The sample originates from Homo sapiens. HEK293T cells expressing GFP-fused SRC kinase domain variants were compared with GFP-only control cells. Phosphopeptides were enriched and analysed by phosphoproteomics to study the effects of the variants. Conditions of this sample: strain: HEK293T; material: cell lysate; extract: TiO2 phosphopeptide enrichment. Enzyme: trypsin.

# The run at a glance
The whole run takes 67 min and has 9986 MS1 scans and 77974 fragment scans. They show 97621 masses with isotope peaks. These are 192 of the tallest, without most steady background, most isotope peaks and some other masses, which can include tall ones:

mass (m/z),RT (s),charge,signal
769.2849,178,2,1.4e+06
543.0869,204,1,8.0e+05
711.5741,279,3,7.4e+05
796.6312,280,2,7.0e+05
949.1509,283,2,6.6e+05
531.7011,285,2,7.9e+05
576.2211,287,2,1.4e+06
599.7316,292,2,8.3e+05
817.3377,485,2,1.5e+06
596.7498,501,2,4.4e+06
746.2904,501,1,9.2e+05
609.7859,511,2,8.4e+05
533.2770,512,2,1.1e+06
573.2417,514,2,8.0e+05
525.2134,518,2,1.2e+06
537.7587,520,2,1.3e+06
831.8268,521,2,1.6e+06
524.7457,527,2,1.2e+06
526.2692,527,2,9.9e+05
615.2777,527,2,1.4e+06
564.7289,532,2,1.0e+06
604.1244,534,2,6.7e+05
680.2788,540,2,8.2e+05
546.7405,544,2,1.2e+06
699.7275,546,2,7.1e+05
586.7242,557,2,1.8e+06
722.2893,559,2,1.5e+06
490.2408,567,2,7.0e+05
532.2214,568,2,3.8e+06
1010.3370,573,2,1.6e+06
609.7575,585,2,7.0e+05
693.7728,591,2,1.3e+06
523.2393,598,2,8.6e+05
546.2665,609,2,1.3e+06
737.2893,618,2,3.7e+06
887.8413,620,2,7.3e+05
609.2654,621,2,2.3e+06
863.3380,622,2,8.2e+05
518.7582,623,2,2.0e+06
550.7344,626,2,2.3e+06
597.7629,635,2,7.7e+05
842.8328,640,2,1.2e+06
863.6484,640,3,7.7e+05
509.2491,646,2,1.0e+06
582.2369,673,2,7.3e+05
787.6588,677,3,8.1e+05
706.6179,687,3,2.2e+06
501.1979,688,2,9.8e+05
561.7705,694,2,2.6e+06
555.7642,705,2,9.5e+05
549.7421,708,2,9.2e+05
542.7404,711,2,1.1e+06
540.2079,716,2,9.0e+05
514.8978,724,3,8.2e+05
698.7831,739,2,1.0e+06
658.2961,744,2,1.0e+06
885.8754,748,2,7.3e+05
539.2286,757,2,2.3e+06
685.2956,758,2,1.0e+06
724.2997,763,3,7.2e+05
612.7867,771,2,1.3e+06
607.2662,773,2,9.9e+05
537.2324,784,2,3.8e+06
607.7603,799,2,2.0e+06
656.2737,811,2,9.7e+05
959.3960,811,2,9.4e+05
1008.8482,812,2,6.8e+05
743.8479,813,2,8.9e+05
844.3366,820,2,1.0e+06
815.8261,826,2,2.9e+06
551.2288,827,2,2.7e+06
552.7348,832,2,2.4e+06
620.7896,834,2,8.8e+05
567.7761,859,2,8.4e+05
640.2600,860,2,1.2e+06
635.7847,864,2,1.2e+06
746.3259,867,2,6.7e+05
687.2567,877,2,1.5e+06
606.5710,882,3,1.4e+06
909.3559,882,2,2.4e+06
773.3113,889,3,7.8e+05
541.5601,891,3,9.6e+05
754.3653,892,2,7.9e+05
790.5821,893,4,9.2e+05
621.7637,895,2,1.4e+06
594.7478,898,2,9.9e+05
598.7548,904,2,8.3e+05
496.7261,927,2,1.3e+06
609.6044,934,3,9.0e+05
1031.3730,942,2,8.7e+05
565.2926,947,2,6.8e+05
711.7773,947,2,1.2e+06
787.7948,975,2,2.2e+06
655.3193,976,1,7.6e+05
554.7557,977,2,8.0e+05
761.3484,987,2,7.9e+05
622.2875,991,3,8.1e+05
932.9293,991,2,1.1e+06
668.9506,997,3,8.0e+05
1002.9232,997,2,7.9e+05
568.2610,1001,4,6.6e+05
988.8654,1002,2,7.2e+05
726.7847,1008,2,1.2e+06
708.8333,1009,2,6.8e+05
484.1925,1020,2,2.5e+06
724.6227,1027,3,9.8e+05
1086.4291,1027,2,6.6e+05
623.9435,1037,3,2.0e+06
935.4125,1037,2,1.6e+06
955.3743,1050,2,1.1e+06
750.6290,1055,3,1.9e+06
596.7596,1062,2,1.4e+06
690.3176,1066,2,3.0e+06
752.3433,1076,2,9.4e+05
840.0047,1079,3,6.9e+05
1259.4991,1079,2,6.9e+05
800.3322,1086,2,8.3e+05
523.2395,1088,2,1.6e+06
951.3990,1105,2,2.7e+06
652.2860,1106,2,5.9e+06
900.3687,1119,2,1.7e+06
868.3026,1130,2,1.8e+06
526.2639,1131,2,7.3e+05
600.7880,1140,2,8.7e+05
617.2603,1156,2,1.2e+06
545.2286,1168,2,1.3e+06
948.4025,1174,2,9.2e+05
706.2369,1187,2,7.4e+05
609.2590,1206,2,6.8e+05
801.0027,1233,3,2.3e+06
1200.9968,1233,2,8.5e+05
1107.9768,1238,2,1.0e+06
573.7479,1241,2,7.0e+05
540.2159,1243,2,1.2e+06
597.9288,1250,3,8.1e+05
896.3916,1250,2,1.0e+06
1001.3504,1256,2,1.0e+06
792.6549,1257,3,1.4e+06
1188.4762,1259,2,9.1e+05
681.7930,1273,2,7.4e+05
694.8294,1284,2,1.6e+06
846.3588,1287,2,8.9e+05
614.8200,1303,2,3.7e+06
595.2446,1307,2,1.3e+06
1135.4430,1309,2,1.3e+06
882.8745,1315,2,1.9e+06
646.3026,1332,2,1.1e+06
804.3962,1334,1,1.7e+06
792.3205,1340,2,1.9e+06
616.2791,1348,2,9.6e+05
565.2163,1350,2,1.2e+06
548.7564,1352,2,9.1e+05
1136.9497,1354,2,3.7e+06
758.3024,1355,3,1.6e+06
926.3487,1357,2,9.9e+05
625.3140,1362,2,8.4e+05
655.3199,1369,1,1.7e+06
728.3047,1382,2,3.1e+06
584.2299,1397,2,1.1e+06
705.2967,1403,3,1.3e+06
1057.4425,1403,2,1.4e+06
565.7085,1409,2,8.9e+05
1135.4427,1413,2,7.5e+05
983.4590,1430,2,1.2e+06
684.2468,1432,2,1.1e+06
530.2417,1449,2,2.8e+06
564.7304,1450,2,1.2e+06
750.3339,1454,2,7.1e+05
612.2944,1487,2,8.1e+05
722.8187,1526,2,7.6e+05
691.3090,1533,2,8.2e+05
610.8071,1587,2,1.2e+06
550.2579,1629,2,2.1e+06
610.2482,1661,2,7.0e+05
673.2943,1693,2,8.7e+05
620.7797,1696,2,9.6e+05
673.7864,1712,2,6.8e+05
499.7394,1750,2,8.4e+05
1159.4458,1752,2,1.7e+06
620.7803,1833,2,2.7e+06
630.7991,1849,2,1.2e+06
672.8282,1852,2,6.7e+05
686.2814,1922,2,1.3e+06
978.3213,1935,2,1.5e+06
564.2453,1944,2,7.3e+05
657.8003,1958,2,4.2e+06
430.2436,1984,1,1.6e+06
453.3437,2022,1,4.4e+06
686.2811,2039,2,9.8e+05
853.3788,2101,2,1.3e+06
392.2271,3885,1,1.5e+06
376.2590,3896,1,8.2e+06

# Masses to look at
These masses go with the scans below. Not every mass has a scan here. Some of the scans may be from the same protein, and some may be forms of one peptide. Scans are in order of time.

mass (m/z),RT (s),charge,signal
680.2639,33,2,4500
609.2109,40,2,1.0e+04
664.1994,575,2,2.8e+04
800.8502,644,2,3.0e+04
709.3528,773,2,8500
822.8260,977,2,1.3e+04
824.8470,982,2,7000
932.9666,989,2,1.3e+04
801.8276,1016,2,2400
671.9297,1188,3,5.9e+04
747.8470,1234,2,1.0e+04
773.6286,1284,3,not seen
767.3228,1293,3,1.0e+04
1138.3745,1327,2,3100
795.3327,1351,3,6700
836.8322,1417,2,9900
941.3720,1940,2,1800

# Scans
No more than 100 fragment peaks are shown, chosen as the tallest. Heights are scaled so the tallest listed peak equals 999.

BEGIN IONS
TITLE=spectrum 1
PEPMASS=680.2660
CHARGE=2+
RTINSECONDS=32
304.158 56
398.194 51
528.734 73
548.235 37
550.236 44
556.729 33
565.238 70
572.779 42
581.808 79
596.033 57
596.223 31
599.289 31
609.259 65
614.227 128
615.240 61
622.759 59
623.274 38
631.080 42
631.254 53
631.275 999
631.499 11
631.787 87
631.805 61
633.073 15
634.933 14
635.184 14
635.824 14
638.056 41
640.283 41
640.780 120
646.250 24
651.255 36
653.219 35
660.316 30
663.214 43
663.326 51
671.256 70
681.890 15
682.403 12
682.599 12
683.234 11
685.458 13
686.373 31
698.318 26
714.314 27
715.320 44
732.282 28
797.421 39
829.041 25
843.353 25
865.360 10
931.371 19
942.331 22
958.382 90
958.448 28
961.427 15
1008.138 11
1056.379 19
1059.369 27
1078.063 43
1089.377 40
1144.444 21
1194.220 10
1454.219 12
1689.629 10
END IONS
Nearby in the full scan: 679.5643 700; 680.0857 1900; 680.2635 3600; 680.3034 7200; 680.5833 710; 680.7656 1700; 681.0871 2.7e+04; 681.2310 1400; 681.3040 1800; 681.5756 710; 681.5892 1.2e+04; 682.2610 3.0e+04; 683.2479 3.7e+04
Annotation:
304.158 y2 +ER
548.235 y4 +ED
1089.377 y9
1056.379 b9
732.282 y6-H3PO4
599.289 b6-H3PO4
714.314 b7-H3PO4
843.353 b8-H3PO4
958.382 b9-H3PO4
631.275 precursor-H3PO4²⁺
671.256 precursor-H2O²⁺
Candidate peptides:
1. RNTSAS(+79.97)DEDER: 85%
2. RNTS(+79.97)ASDEDER: 10%
From: Leucine-rich repeat flightless-interacting protein 1 (LRRFIP1, Q32MZ4)

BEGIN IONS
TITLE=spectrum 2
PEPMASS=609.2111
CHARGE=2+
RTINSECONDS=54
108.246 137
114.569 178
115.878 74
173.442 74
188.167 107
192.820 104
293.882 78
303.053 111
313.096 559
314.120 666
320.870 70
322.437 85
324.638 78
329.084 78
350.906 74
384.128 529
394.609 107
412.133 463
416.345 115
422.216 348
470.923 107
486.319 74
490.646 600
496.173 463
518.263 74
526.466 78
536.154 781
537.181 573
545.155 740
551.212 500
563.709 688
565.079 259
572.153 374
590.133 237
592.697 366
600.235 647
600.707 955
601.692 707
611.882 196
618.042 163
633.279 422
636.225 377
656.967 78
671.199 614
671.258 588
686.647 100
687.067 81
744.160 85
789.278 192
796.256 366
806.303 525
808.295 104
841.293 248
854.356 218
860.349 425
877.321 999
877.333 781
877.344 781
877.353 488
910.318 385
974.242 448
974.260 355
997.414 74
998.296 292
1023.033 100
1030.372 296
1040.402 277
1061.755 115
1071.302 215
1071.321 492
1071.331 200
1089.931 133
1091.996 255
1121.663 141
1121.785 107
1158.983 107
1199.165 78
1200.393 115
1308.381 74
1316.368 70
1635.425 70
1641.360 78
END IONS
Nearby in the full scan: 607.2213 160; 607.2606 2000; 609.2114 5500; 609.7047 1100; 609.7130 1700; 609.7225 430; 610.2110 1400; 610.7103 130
Annotation:
806.303 y6
877.333 y7 +A
412.133 b3 +PY(+79.97)A
572.153 b4 +C(+57.02)
796.256 b6 +SH
1071.302 b8 +C(+57.02)D
536.154 b8²⁺
789.278 y6-NH3
313.096 a2
384.128 a3
600.707 precursor-NH3²⁺
Candidate peptides:
1. PY(+79.97)AC(+57.02)SHC(+57.02)DK: 55%
2. PY(+79.97)AC(+57.02)SHC(+57.02)SR: 30%
From: Transcriptional repressor CTCF (CTCF, P49711), if the peptide is right

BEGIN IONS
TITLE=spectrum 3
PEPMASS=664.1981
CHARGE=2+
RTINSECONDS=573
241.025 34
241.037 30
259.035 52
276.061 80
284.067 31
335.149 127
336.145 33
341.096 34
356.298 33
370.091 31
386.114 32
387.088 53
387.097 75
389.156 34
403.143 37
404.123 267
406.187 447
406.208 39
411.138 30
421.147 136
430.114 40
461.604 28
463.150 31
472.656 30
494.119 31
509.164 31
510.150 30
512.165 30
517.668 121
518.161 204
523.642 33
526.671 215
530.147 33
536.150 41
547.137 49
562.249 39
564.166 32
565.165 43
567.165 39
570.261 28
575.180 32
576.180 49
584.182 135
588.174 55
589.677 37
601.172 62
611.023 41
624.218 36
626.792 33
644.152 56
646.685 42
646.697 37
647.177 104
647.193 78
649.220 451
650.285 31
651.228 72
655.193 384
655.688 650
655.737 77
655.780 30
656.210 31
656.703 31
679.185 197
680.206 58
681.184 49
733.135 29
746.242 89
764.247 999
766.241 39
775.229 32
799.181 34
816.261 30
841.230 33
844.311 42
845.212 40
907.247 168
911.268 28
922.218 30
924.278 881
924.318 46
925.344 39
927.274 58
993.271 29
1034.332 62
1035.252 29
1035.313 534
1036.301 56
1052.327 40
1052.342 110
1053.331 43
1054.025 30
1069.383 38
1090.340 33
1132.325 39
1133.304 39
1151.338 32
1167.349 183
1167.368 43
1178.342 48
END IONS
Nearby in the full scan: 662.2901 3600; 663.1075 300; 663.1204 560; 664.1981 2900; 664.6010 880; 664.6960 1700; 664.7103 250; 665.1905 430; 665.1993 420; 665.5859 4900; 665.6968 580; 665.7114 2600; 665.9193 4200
Annotation:
335.149 y2 +C(+57.02)R
406.187 y3 +A
649.220 y4 +Y(+79.97)
764.247 y5 +D
924.278 y6 +C(+57.02)
1052.327 y7 +Q
526.671 y7²⁺
1167.368 y8 +D
584.182 y8²⁺
276.061 b2 +C(+57.02)D
404.123 b3 +Q
679.185 b5 +C(+57.02)D
922.218 b6 +Y(+79.97)
389.156 y3-NH3
746.242 y5-H2O
907.247 y6-NH3
1034.332 y7-H2O
1035.313 y7-NH3
517.668 y7-H2O²⁺
518.161 y7-NH3²⁺
575.180 y8-H2O²⁺
386.114 b3-H2O
387.097 b3-NH3
547.137 b4-NH3
655.193 precursor-H2O²⁺
655.688 precursor-NH3²⁺
1053.331 y7 iso1
Candidate peptides:
1. C(+57.02)DQC(+57.02)DY(+79.97)AC(+57.02)R: 99%
From: Transcriptional repressor CTCF (CTCF, P49711)

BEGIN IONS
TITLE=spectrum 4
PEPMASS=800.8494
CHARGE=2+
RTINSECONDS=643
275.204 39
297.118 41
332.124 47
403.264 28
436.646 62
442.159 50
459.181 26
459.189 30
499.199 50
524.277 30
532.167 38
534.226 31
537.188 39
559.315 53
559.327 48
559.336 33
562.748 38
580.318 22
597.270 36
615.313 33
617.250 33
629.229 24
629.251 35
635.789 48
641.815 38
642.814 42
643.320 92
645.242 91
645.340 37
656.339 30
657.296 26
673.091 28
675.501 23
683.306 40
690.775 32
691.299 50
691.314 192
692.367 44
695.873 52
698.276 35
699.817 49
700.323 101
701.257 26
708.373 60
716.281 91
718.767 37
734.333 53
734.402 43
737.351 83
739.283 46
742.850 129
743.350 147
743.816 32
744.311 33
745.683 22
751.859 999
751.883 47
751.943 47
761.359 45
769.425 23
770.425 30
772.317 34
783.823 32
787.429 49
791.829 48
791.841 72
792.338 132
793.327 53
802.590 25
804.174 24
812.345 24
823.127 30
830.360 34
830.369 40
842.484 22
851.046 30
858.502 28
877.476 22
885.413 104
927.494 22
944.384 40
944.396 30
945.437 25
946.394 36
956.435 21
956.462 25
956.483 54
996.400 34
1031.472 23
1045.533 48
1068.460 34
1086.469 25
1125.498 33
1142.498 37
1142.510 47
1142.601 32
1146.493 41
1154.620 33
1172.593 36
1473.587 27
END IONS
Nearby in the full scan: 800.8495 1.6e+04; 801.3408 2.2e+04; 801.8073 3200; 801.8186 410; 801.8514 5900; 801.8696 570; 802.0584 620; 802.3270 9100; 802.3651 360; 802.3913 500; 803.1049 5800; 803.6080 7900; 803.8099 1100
Annotation:
275.204 y2 +KK
403.264 y3 +Q
657.296 y5 +SS(+79.97)
772.317 y6 +D
885.413 y7 +L
956.435 y8 +A
1142.510 y10 +GE
635.789 y11²⁺ +Q
699.817 y12²⁺ +Q
459.181 b4
645.242 b6 +GE
716.281 b7 +A
944.396 b9 +LD
559.315 y5-H3PO4
787.429 y7-H3PO4
1068.460 y9-NH3
1125.498 y10-NH3
562.748 y10-H2O²⁺
1172.593 y11-H3PO4
691.299 y12-NH3²⁺
442.159 b4-NH3
698.276 b7-H2O
812.345 b8-NH3
617.250 a6
751.859 precursor-H3PO4²⁺
791.841 precursor-H2O²⁺
792.338 precursor-NH3²⁺
Candidate peptides:
1. SDQQGEALDSS(+79.97)QKK: 55%
2. SDQQGEALDS(+79.97)SQKK: 45%
From: Leucine-rich repeat flightless-interacting protein 1 (LRRFIP1, Q32MZ4)

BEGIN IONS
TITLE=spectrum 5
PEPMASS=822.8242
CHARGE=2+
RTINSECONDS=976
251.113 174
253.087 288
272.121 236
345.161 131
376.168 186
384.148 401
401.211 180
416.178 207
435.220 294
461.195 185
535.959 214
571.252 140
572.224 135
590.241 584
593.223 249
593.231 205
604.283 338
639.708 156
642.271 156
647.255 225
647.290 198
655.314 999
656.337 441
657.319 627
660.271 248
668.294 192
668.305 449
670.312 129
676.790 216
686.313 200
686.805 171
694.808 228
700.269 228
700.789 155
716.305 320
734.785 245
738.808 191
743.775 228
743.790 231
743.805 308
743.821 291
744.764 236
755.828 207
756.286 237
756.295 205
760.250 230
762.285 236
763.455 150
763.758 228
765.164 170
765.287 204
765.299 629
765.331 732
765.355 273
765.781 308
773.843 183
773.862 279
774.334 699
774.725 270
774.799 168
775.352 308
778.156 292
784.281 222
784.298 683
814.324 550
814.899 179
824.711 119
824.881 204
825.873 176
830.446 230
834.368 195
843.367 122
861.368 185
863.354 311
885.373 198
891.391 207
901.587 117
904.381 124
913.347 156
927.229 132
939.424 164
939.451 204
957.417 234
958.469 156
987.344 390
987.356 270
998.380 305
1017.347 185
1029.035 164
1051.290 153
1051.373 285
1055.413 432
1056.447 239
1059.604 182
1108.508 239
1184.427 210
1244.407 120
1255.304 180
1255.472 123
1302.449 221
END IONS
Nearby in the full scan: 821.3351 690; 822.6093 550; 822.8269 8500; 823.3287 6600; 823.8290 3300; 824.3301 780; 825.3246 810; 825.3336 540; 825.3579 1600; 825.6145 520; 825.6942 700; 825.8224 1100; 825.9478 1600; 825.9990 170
Annotation:
401.211 y3 +REP
784.281 y6 +S(+79.97)SE
998.380 y8 +DV
1055.413 y9 +G
1184.427 y10 +E
1255.472 y11 +A
700.269 y13²⁺ +SG
743.790 y14²⁺ +S
461.195 b6
590.241 b7 +E
647.255 b8 +G
762.285 b9 +D
861.368 b10 +V
1244.407 b13 +S(+79.97)SE
765.287 b15²⁺ +RE
686.313 y6-H3PO4
957.417 y9-H3PO4
694.808 y14-H3PO4²⁺
734.785 y14-H2O²⁺
572.224 b7-H2O
716.305 b15-H3PO4²⁺
756.286 b15-H2O²⁺
773.843 precursor-H3PO4²⁺
272.121 internal GDV
Candidate peptides:
1. SASSGAEGDVS(+79.97)SEREP: 80%
2. SASSGAEGDVSS(+79.97)EREP: 20%
From: D-aminoacyl-tRNA deacylase 1 (DTD1, Q8TEA8)

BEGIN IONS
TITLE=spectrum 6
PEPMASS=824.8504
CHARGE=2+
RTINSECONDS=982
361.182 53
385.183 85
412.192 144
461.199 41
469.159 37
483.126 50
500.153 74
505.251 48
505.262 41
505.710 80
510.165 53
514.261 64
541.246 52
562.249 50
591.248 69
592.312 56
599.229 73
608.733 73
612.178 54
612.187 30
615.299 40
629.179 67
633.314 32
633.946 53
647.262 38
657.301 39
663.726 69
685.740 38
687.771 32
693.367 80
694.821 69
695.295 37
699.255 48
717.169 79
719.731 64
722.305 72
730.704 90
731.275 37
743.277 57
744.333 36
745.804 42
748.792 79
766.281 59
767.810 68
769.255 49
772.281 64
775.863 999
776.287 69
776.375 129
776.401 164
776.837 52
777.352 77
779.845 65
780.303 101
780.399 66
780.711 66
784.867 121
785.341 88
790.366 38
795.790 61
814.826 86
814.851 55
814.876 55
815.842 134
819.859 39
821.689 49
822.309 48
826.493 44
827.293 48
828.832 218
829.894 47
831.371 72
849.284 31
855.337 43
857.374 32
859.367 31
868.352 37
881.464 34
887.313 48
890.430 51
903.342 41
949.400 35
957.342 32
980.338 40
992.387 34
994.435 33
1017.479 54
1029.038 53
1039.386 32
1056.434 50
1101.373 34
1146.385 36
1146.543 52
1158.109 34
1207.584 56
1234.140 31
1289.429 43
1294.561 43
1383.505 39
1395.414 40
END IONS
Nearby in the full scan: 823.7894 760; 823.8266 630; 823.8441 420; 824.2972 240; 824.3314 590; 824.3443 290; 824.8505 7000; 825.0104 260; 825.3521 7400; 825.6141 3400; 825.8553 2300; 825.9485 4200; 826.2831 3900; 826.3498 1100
Annotation:
592.312 y5
693.367 y6 +T
780.399 y7 +S
510.165 b4
687.771 b12²⁺
412.192 b4-H3PO4
541.246 b5-H3PO4
1039.386 b9-H2O
743.277 b13-NH3²⁺
775.863 precursor-H3PO4²⁺
815.842 precursor-H2O²⁺
Candidate peptides:
1. RDAS(+79.97)EETSTSVMQK: 80%
2. RDASEET(+79.97)STSVMQK: 5%
From: Nonsense-mediated mRNA decay factor SMG9 (SMG9, Q9H0W8)

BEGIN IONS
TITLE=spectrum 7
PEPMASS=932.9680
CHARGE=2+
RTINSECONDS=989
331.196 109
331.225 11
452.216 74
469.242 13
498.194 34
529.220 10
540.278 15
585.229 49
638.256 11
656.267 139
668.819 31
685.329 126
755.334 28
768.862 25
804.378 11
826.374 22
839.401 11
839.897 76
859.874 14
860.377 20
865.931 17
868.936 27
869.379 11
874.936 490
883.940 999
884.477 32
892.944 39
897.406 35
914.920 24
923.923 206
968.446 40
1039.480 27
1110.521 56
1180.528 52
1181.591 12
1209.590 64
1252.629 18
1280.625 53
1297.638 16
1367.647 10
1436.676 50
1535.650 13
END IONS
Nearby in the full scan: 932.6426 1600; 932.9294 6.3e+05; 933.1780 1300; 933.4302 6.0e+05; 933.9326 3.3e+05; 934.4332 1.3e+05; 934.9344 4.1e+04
Annotation:
1110.521 y9
1209.590 y10 +V
1280.625 y11 +A
Candidate peptides:
1. LDLENAVLM(+15.99)QELMAMK: 45%
2. LDLENAVLMQELM(+15.99)AMK: 10%
3. LDLENAVLMQELMAM(+15.99)K: 5%
From: Colorectal mutant cancer protein (MCC, P23508), if the peptide is right

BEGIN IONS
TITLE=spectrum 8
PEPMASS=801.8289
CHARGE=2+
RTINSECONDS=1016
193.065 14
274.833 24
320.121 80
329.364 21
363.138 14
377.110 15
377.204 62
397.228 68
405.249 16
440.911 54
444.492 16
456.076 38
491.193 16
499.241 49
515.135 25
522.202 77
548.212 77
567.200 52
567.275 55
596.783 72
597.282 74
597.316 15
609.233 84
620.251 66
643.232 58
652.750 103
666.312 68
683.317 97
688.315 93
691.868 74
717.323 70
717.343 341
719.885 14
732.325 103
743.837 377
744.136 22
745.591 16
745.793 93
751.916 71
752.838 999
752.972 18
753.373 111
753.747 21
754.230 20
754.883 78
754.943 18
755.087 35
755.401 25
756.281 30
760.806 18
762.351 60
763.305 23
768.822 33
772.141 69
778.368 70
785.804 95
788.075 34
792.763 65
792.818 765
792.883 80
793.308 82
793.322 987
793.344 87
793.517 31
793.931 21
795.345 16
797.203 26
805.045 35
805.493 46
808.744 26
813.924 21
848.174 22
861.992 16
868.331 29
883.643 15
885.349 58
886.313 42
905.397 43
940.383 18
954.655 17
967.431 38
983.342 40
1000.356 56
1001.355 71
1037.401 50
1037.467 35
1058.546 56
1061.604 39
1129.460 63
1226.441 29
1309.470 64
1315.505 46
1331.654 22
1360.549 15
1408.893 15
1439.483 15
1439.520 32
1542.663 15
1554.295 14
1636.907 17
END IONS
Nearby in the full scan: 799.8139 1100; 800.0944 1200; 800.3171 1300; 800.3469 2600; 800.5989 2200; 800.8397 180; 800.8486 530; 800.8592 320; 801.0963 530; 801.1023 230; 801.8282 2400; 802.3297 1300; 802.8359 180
Annotation:
377.204 y3 +TEK
717.343 y6 +NPE
596.783 y10²⁺
567.200 b4
886.313 b7 +GFD
1000.356 b8 +N
1226.441 b10 +PE
688.315 y12-H3PO4²⁺
1439.520 b12-NH3
752.838 precursor-H3PO4²⁺
792.818 precursor-H2O²⁺
793.308 precursor-NH3²⁺
597.282 y10²⁺ iso1
793.322 precursor-H2O²⁺ iso1
1001.355 b8 iso1
Candidate peptides:
1. ENS(+79.97)RGFDNPETEK: 99%
From: Uncharacterized protein KIAA1671 (KIAA1671, Q9BY89)

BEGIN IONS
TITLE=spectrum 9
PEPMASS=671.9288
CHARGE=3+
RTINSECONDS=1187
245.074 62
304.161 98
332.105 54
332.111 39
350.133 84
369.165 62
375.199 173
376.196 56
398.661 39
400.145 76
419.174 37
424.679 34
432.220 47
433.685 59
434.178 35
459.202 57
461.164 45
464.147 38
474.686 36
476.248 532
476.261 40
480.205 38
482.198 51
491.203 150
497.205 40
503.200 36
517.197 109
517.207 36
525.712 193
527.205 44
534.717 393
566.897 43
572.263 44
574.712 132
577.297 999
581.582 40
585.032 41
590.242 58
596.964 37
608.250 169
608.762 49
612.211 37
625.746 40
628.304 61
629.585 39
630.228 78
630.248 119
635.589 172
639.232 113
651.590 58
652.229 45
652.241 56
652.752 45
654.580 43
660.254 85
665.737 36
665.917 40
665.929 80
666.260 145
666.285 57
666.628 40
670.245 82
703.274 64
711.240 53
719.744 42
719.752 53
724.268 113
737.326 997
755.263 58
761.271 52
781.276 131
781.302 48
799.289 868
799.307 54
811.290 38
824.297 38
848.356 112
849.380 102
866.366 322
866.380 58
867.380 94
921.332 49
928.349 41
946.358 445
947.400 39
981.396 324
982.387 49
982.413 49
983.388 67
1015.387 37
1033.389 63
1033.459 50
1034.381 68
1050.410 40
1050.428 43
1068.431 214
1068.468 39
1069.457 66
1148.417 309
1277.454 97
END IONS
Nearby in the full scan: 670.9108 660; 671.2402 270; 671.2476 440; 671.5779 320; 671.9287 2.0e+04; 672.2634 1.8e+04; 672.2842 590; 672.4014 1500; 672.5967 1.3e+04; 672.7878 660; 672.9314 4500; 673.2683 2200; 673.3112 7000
Annotation:
304.161 y2 +ER
375.199 y3 +A
476.248 y4 +T
577.297 y5 +T
737.326 y6 +C(+57.02)
369.165 y6²⁺
866.366 y7 +E
433.685 y7²⁺
981.396 y8 +D
491.203 y8²⁺
1068.431 y9 +S
534.717 y9²⁺
608.250 y10²⁺ +F
670.245 b6
799.289 b7 +E
400.145 b7²⁺
946.358 b8 +F
1033.389 b9 +S
517.197 b9²⁺
1148.417 b10 +D
574.712 b10²⁺
1277.454 b11 +E
639.232 b11²⁺
848.356 y7-H2O
424.679 y7-H2O²⁺
482.198 y8-H2O²⁺
1050.410 y9-H2O
525.712 y9-H2O²⁺
572.263 b6-H3PO4
652.229 b6-H2O
781.276 b7-H2O
928.349 b8-H2O
1015.387 b9-H2O
1050.428 b10-H3PO4
590.242 b11-H3PO4²⁺
630.228 b11-H2O²⁺
811.290 b14-H2O²⁺
665.929 precursor-H2O³⁺
666.260 precursor-NH3³⁺
332.111 internal SDE
350.133 internal FSD
Candidate peptides:
1. KS(+79.97)SADTEFSDEC(+57.02)TTAER: 50%
2. KSS(+79.97)ADTEFSDEC(+57.02)TTAER: 45%
From: 3'-5' RNA helicase YTHDC2 (YTHDC2, Q9H6S0)

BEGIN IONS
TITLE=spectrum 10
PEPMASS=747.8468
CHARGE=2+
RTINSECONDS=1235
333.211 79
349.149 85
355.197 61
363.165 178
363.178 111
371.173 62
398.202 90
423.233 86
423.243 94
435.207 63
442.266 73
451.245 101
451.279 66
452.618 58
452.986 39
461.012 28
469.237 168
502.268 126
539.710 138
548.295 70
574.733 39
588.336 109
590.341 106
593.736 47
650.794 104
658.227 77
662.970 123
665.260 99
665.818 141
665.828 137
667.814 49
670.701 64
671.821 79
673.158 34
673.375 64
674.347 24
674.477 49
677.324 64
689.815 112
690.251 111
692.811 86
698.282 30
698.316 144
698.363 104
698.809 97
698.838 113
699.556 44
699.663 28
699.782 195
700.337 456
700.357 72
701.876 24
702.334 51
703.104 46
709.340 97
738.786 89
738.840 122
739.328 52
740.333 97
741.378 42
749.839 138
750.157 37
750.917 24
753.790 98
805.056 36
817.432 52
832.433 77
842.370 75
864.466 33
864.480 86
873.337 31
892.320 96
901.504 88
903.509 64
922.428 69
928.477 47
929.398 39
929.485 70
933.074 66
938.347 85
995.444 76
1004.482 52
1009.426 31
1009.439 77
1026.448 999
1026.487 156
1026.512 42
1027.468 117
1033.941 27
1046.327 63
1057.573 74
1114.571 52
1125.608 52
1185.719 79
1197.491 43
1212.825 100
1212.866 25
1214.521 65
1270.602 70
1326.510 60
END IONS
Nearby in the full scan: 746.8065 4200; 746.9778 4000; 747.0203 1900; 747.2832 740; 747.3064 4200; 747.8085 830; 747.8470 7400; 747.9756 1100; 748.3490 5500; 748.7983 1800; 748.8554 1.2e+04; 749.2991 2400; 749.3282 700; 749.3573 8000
Annotation:
333.211 y3 +SVK
588.336 y6 +PGT
842.370 y8 +SS(+79.97)
929.398 y9 +S
1026.448 y10 +P
469.237 b6
928.477 y10-H3PO4
1009.426 y10-NH3
1114.571 y12-H3PO4
738.840 precursor-H2O²⁺
739.328 precursor-NH3²⁺
Candidate peptides:
1. GGPASVPSSS(+79.97)PGTSVK: 65%
2. GGPASVPSS(+79.97)SPGTSVK: 20%
From: Cytoplasmic dynein 1 light intermediate chain 2 (DYNC1LI2, O43237)

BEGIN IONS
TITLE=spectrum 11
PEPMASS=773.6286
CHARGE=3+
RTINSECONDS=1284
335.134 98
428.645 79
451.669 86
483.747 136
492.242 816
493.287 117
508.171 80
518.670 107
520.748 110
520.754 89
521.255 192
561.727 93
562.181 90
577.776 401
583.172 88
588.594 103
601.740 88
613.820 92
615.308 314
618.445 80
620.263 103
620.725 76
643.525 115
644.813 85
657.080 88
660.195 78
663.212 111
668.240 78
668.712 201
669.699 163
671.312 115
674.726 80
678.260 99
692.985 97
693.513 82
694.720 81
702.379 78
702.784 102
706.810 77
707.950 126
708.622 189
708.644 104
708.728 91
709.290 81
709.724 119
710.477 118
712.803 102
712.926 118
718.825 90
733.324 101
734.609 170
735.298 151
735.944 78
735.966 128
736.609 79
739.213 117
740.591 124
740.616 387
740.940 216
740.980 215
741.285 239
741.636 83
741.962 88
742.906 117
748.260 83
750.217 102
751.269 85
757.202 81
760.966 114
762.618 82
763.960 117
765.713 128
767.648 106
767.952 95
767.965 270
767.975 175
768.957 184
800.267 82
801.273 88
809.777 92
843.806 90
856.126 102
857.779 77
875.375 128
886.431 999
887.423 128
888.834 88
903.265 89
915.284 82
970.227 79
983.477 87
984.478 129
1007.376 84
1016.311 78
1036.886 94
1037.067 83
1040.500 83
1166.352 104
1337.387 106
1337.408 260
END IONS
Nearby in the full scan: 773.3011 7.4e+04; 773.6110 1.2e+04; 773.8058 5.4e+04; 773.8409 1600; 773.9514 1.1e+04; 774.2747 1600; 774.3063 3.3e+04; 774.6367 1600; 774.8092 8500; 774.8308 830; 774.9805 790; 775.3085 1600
Annotation:
615.308 y5
886.431 y8 +PSS
983.477 y9 +P
492.242 y9²⁺
1040.500 y10 +G
520.754 y10²⁺
577.776 y11²⁺ +N
706.810 y13²⁺ +EE
583.172 b9²⁺
668.712 b11²⁺ +NG
660.195 b11-NH3²⁺
668.240 b12-H3PO4²⁺
708.728 b12-NH3²⁺
800.267 b14-H2O²⁺
740.980 precursor-H3PO4³⁺
767.952 precursor-NH3³⁺
Candidate peptides:
1. TEARS(+79.97)S(+79.97)DEENGPPSSPDLDR: 30%
2. T(+79.97)EARSS(+79.97)DEENGPPSSPDLDR: 30%
3. T(+79.97)EARS(+79.97)SDEENGPPSSPDLDR: 25%
From: Proline-rich AKT1 substrate 1 (AKT1S1, Q96B36)

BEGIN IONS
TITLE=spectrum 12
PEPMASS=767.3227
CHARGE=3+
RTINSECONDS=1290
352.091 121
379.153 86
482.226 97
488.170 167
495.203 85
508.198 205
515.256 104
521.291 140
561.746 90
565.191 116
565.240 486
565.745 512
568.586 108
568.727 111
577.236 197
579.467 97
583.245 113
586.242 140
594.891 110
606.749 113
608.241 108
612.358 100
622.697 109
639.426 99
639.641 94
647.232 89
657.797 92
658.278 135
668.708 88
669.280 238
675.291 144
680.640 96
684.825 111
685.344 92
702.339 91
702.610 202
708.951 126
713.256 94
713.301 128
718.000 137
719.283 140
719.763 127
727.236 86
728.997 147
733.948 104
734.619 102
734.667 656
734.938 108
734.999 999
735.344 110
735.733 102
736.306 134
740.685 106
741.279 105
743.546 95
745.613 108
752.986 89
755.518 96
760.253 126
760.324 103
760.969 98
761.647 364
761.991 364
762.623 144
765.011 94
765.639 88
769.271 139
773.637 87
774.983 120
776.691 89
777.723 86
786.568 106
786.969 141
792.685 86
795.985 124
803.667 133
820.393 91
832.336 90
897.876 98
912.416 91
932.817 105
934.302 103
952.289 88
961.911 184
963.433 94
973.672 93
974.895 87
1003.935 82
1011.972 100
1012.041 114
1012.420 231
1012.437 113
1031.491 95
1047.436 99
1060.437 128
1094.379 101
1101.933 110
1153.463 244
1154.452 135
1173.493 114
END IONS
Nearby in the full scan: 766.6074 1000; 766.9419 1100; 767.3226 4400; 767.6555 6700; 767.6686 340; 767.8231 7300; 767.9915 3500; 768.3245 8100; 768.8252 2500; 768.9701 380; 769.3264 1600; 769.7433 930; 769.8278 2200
Annotation:
521.291 y5
565.240 y10²⁺
508.198 b4
820.393 b7 +GRV
586.242 b10²⁺ +S(+79.97)PS
1031.491 y10-H3PO4
912.416 y17-H3PO4²⁺
1060.437 y19-NH3²⁺
1153.463 b10-H2O
1154.452 b10-NH3
577.236 b10-H2O²⁺
669.280 b12-H3PO4²⁺
734.667 precursor-H3PO4³⁺
761.647 precursor-NH3³⁺
352.091 internal S(+79.97)PS
565.745 y10²⁺ iso1
734.999 precursor-H3PO4³⁺ iso1
Candidate peptides:
1. YNTEGRVS(+79.97)PSPS(+79.97)QESLSSSK: 40%
2. YNTEGRVS(+79.97)PSPSQES(+79.97)LSSSK: 20%
3. YNTEGRVS(+79.97)PS(+79.97)PSQESLSSSK: 15%
From: WD repeat-containing protein 44 (WDR44, Q5JSH3), if the peptide is right

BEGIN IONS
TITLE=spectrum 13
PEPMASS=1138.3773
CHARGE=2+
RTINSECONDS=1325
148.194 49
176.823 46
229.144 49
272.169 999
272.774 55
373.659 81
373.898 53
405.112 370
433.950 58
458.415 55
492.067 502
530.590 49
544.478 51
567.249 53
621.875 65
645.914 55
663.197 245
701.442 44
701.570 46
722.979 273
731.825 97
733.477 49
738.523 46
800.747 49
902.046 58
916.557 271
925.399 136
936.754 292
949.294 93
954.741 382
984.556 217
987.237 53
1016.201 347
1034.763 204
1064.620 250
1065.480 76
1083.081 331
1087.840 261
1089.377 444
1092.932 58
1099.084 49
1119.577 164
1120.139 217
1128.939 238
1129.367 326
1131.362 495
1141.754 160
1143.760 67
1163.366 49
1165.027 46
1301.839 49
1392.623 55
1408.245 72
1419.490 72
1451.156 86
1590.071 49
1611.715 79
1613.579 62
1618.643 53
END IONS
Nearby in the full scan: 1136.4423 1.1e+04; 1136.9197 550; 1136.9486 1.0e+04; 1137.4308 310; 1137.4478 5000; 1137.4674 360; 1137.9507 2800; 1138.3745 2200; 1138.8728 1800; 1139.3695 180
Annotation:
272.169 y2 +PR
1613.579 y14
663.197 b5
1089.377 precursor-H3PO4²⁺
1129.367 precursor-H2O²⁺
Candidate peptides:
1. EEEC(+57.02)DSEGDGY(+79.97)GSDS(+79.97)NIPR: 25%
2. EEEC(+57.02)DSEGDGY(+79.97)GS(+79.97)DSNIPR: 20%
3. EEEC(+57.02)DSEGDGYGS(+79.97)DS(+79.97)NIPR: 5%
From: Testis-expressed protein 2 (TEX2, Q8IWB9), if the peptide is right

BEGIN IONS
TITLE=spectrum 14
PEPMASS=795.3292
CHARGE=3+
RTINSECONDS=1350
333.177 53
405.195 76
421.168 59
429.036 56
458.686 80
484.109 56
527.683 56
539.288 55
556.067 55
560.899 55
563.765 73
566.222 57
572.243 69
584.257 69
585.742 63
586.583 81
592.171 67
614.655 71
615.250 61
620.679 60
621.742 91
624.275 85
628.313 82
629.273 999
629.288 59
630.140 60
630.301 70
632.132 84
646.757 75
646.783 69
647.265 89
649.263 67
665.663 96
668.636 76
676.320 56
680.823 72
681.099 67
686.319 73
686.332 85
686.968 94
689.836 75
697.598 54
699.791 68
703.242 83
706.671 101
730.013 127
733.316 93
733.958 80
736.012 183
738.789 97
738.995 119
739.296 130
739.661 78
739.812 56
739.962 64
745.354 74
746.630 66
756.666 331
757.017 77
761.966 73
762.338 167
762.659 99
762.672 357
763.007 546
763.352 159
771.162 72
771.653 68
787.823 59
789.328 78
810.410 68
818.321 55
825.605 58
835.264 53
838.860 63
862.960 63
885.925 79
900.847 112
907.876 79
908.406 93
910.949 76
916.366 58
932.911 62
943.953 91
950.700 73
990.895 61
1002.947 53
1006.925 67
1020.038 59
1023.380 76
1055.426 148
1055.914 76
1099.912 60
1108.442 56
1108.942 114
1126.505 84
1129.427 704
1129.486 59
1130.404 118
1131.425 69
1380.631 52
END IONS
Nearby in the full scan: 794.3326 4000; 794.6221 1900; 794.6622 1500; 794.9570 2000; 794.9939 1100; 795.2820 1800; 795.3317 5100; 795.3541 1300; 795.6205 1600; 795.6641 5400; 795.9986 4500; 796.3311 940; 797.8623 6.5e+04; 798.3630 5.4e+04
Annotation:
405.195 y3 +EEK
649.263 y5 +ED
646.757 y10²⁺
738.789 y12²⁺ +PS
1108.442 y18²⁺
739.296 y18³⁺
1099.912 y18-NH3²⁺
810.410 b8-H3PO4
686.319 b13-H3PO4²⁺
762.672 precursor-H3PO4³⁺
789.328 precursor-H2O³⁺
647.265 y10²⁺ iso1
763.007 precursor-H3PO4³⁺ iso1
1108.942 y18²⁺ iso1
Candidate peptides:
1. APDSTLRS(+79.97)PSS(+79.97)PIHEEDEEK: 40%
2. APDS(+79.97)TLRSPSS(+79.97)PIHEEDEEK: 25%
3. APDST(+79.97)LRSPSS(+79.97)PIHEEDEEK: 10%
From: E3 ubiquitin-protein ligase MGRN1 (MGRN1, O60291), if the peptide is right

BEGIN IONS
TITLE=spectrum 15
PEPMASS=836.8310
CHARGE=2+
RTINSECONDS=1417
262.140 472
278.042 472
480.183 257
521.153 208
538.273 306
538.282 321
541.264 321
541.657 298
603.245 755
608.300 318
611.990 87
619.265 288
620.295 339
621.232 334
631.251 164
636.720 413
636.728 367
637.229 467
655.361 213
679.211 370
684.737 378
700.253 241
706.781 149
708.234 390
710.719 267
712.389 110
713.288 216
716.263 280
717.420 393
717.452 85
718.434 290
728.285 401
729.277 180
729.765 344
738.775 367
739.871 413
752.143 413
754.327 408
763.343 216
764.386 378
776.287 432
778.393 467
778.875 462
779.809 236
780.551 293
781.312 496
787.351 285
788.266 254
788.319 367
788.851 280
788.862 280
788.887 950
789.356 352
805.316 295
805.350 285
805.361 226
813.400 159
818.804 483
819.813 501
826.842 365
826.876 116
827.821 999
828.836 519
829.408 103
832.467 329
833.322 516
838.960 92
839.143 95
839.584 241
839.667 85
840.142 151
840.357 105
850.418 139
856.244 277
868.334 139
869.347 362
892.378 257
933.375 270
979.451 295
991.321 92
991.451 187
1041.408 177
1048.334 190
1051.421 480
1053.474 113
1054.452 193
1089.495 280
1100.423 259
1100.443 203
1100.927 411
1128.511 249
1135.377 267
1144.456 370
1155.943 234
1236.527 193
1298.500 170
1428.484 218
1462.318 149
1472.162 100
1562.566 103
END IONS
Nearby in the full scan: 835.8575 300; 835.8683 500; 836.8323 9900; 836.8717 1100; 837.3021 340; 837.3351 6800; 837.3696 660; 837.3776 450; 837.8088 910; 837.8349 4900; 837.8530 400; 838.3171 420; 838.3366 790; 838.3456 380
Annotation:
262.140 y2 +DK
621.232 y5 +EDD
805.316 y7 +PS
1048.334 y8 +Y(+79.97)
1135.377 y9 +S
636.728 y10²⁺ +H
729.765 y11²⁺ +W
538.273 b4
868.334 b6 +SY(+79.97)
827.821 precursor-H2O²⁺
637.229 y10²⁺ iso1
Candidate peptides:
1. LTWHSY(+79.97)PSEDDDK: 80%
2. LTWHS(+79.97)YPSEDDDK: 5%
From: Chromobox protein homolog 1 (CBX1, P83916)

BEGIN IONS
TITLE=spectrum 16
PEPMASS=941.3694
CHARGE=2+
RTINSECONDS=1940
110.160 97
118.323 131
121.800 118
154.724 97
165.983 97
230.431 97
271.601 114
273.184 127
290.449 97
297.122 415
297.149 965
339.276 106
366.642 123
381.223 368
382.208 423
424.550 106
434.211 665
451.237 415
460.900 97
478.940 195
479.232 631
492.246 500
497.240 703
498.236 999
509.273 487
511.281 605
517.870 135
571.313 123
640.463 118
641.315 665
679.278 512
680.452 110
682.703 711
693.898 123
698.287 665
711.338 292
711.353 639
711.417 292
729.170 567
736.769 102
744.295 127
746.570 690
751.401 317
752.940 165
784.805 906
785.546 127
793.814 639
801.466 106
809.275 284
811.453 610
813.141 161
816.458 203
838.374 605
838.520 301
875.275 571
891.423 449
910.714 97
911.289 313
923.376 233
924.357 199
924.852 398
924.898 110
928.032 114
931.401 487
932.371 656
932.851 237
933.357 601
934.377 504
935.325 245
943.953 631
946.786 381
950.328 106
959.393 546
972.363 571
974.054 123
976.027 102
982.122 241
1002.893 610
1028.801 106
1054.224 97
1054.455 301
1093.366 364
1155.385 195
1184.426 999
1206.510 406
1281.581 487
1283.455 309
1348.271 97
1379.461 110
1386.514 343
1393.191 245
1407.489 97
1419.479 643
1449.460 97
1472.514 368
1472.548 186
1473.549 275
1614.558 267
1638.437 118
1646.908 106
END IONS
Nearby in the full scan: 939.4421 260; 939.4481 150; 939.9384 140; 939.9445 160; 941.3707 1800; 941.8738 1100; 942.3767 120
Annotation:
381.223 y3 +FSK
509.273 y4 +Q
711.353 y6 +AM
1184.426 y9 +Y(+79.97)DD
1472.548 y12 +SSN
736.769 y12²⁺
297.122 b3 +(-17.03)-QGQ
497.240 b5 +IS
492.246 y4-NH3
784.805 y13-NH3²⁺
479.232 b5-H2O
932.371 precursor-H2O²⁺
932.851 precursor-NH3²⁺
1473.549 y12 iso1
Candidate peptides:
1. (-17.03)-QGQISSNY(+79.97)DDAMQFSK: 85%
From: Zinc finger protein 281 (ZNF281, Q9Y2X9)

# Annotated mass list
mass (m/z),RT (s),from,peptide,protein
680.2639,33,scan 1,RNTSAS(+79.97)DEDER (site uncertain),LRRFIP1
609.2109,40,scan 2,PY(+79.97)AC(+57.02)SHC(+57.02)DK (uncertain),"CTCF, if the peptide is right"
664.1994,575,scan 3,C(+57.02)DQC(+57.02)DY(+79.97)AC(+57.02)R,CTCF
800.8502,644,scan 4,SDQQGEALDSS(+79.97)QKK (site uncertain),LRRFIP1
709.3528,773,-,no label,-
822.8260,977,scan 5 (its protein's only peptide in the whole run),SASSGAEGDVS(+79.97)SEREP (site uncertain),DTD1 (rests on one peptide)
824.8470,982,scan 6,RDAS(+79.97)EETSTSVMQK (site uncertain),SMG9
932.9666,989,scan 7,LDLENAVLM(+15.99)QELMAMK (only a guess),"MCC, if the peptide is right"
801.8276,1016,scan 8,ENS(+79.97)RGFDNPETEK,KIAA1671
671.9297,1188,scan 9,KS(+79.97)SADTEFSDEC(+57.02)TTAER (site uncertain),YTHDC2
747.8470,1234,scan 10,GGPASVPSSS(+79.97)PGTSVK (site uncertain),DYNC1LI2
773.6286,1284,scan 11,TEARS(+79.97)S(+79.97)DEENGPPSSPDLDR (site uncertain),AKT1S1
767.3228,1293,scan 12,YNTEGRVS(+79.97)PSPS(+79.97)QESLSSSK (only a guess),"WDR44, if the peptide is right"
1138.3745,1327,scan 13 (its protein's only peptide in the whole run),EEEC(+57.02)DSEGDGY(+79.97)GSDS(+79.97)NIPR (only a guess),"TEX2, if the peptide is right (rests on one peptide)"
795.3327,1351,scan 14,APDSTLRS(+79.97)PSS(+79.97)PIHEEDEEK (only a guess),"MGRN1, if the peptide is right"
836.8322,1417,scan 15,LTWHSY(+79.97)PSEDDDK (site uncertain),CBX1
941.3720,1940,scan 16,(-17.03)-QGQISSNY(+79.97)DDAMQFSK,ZNF281

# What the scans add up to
- Scans 1 and 4: 2 peptides of Leucine-rich repeat flightless-interacting protein 1 (LRRFIP1, Q32MZ4). These scans cover residues 63-73 and 555-568 of its 808 residues.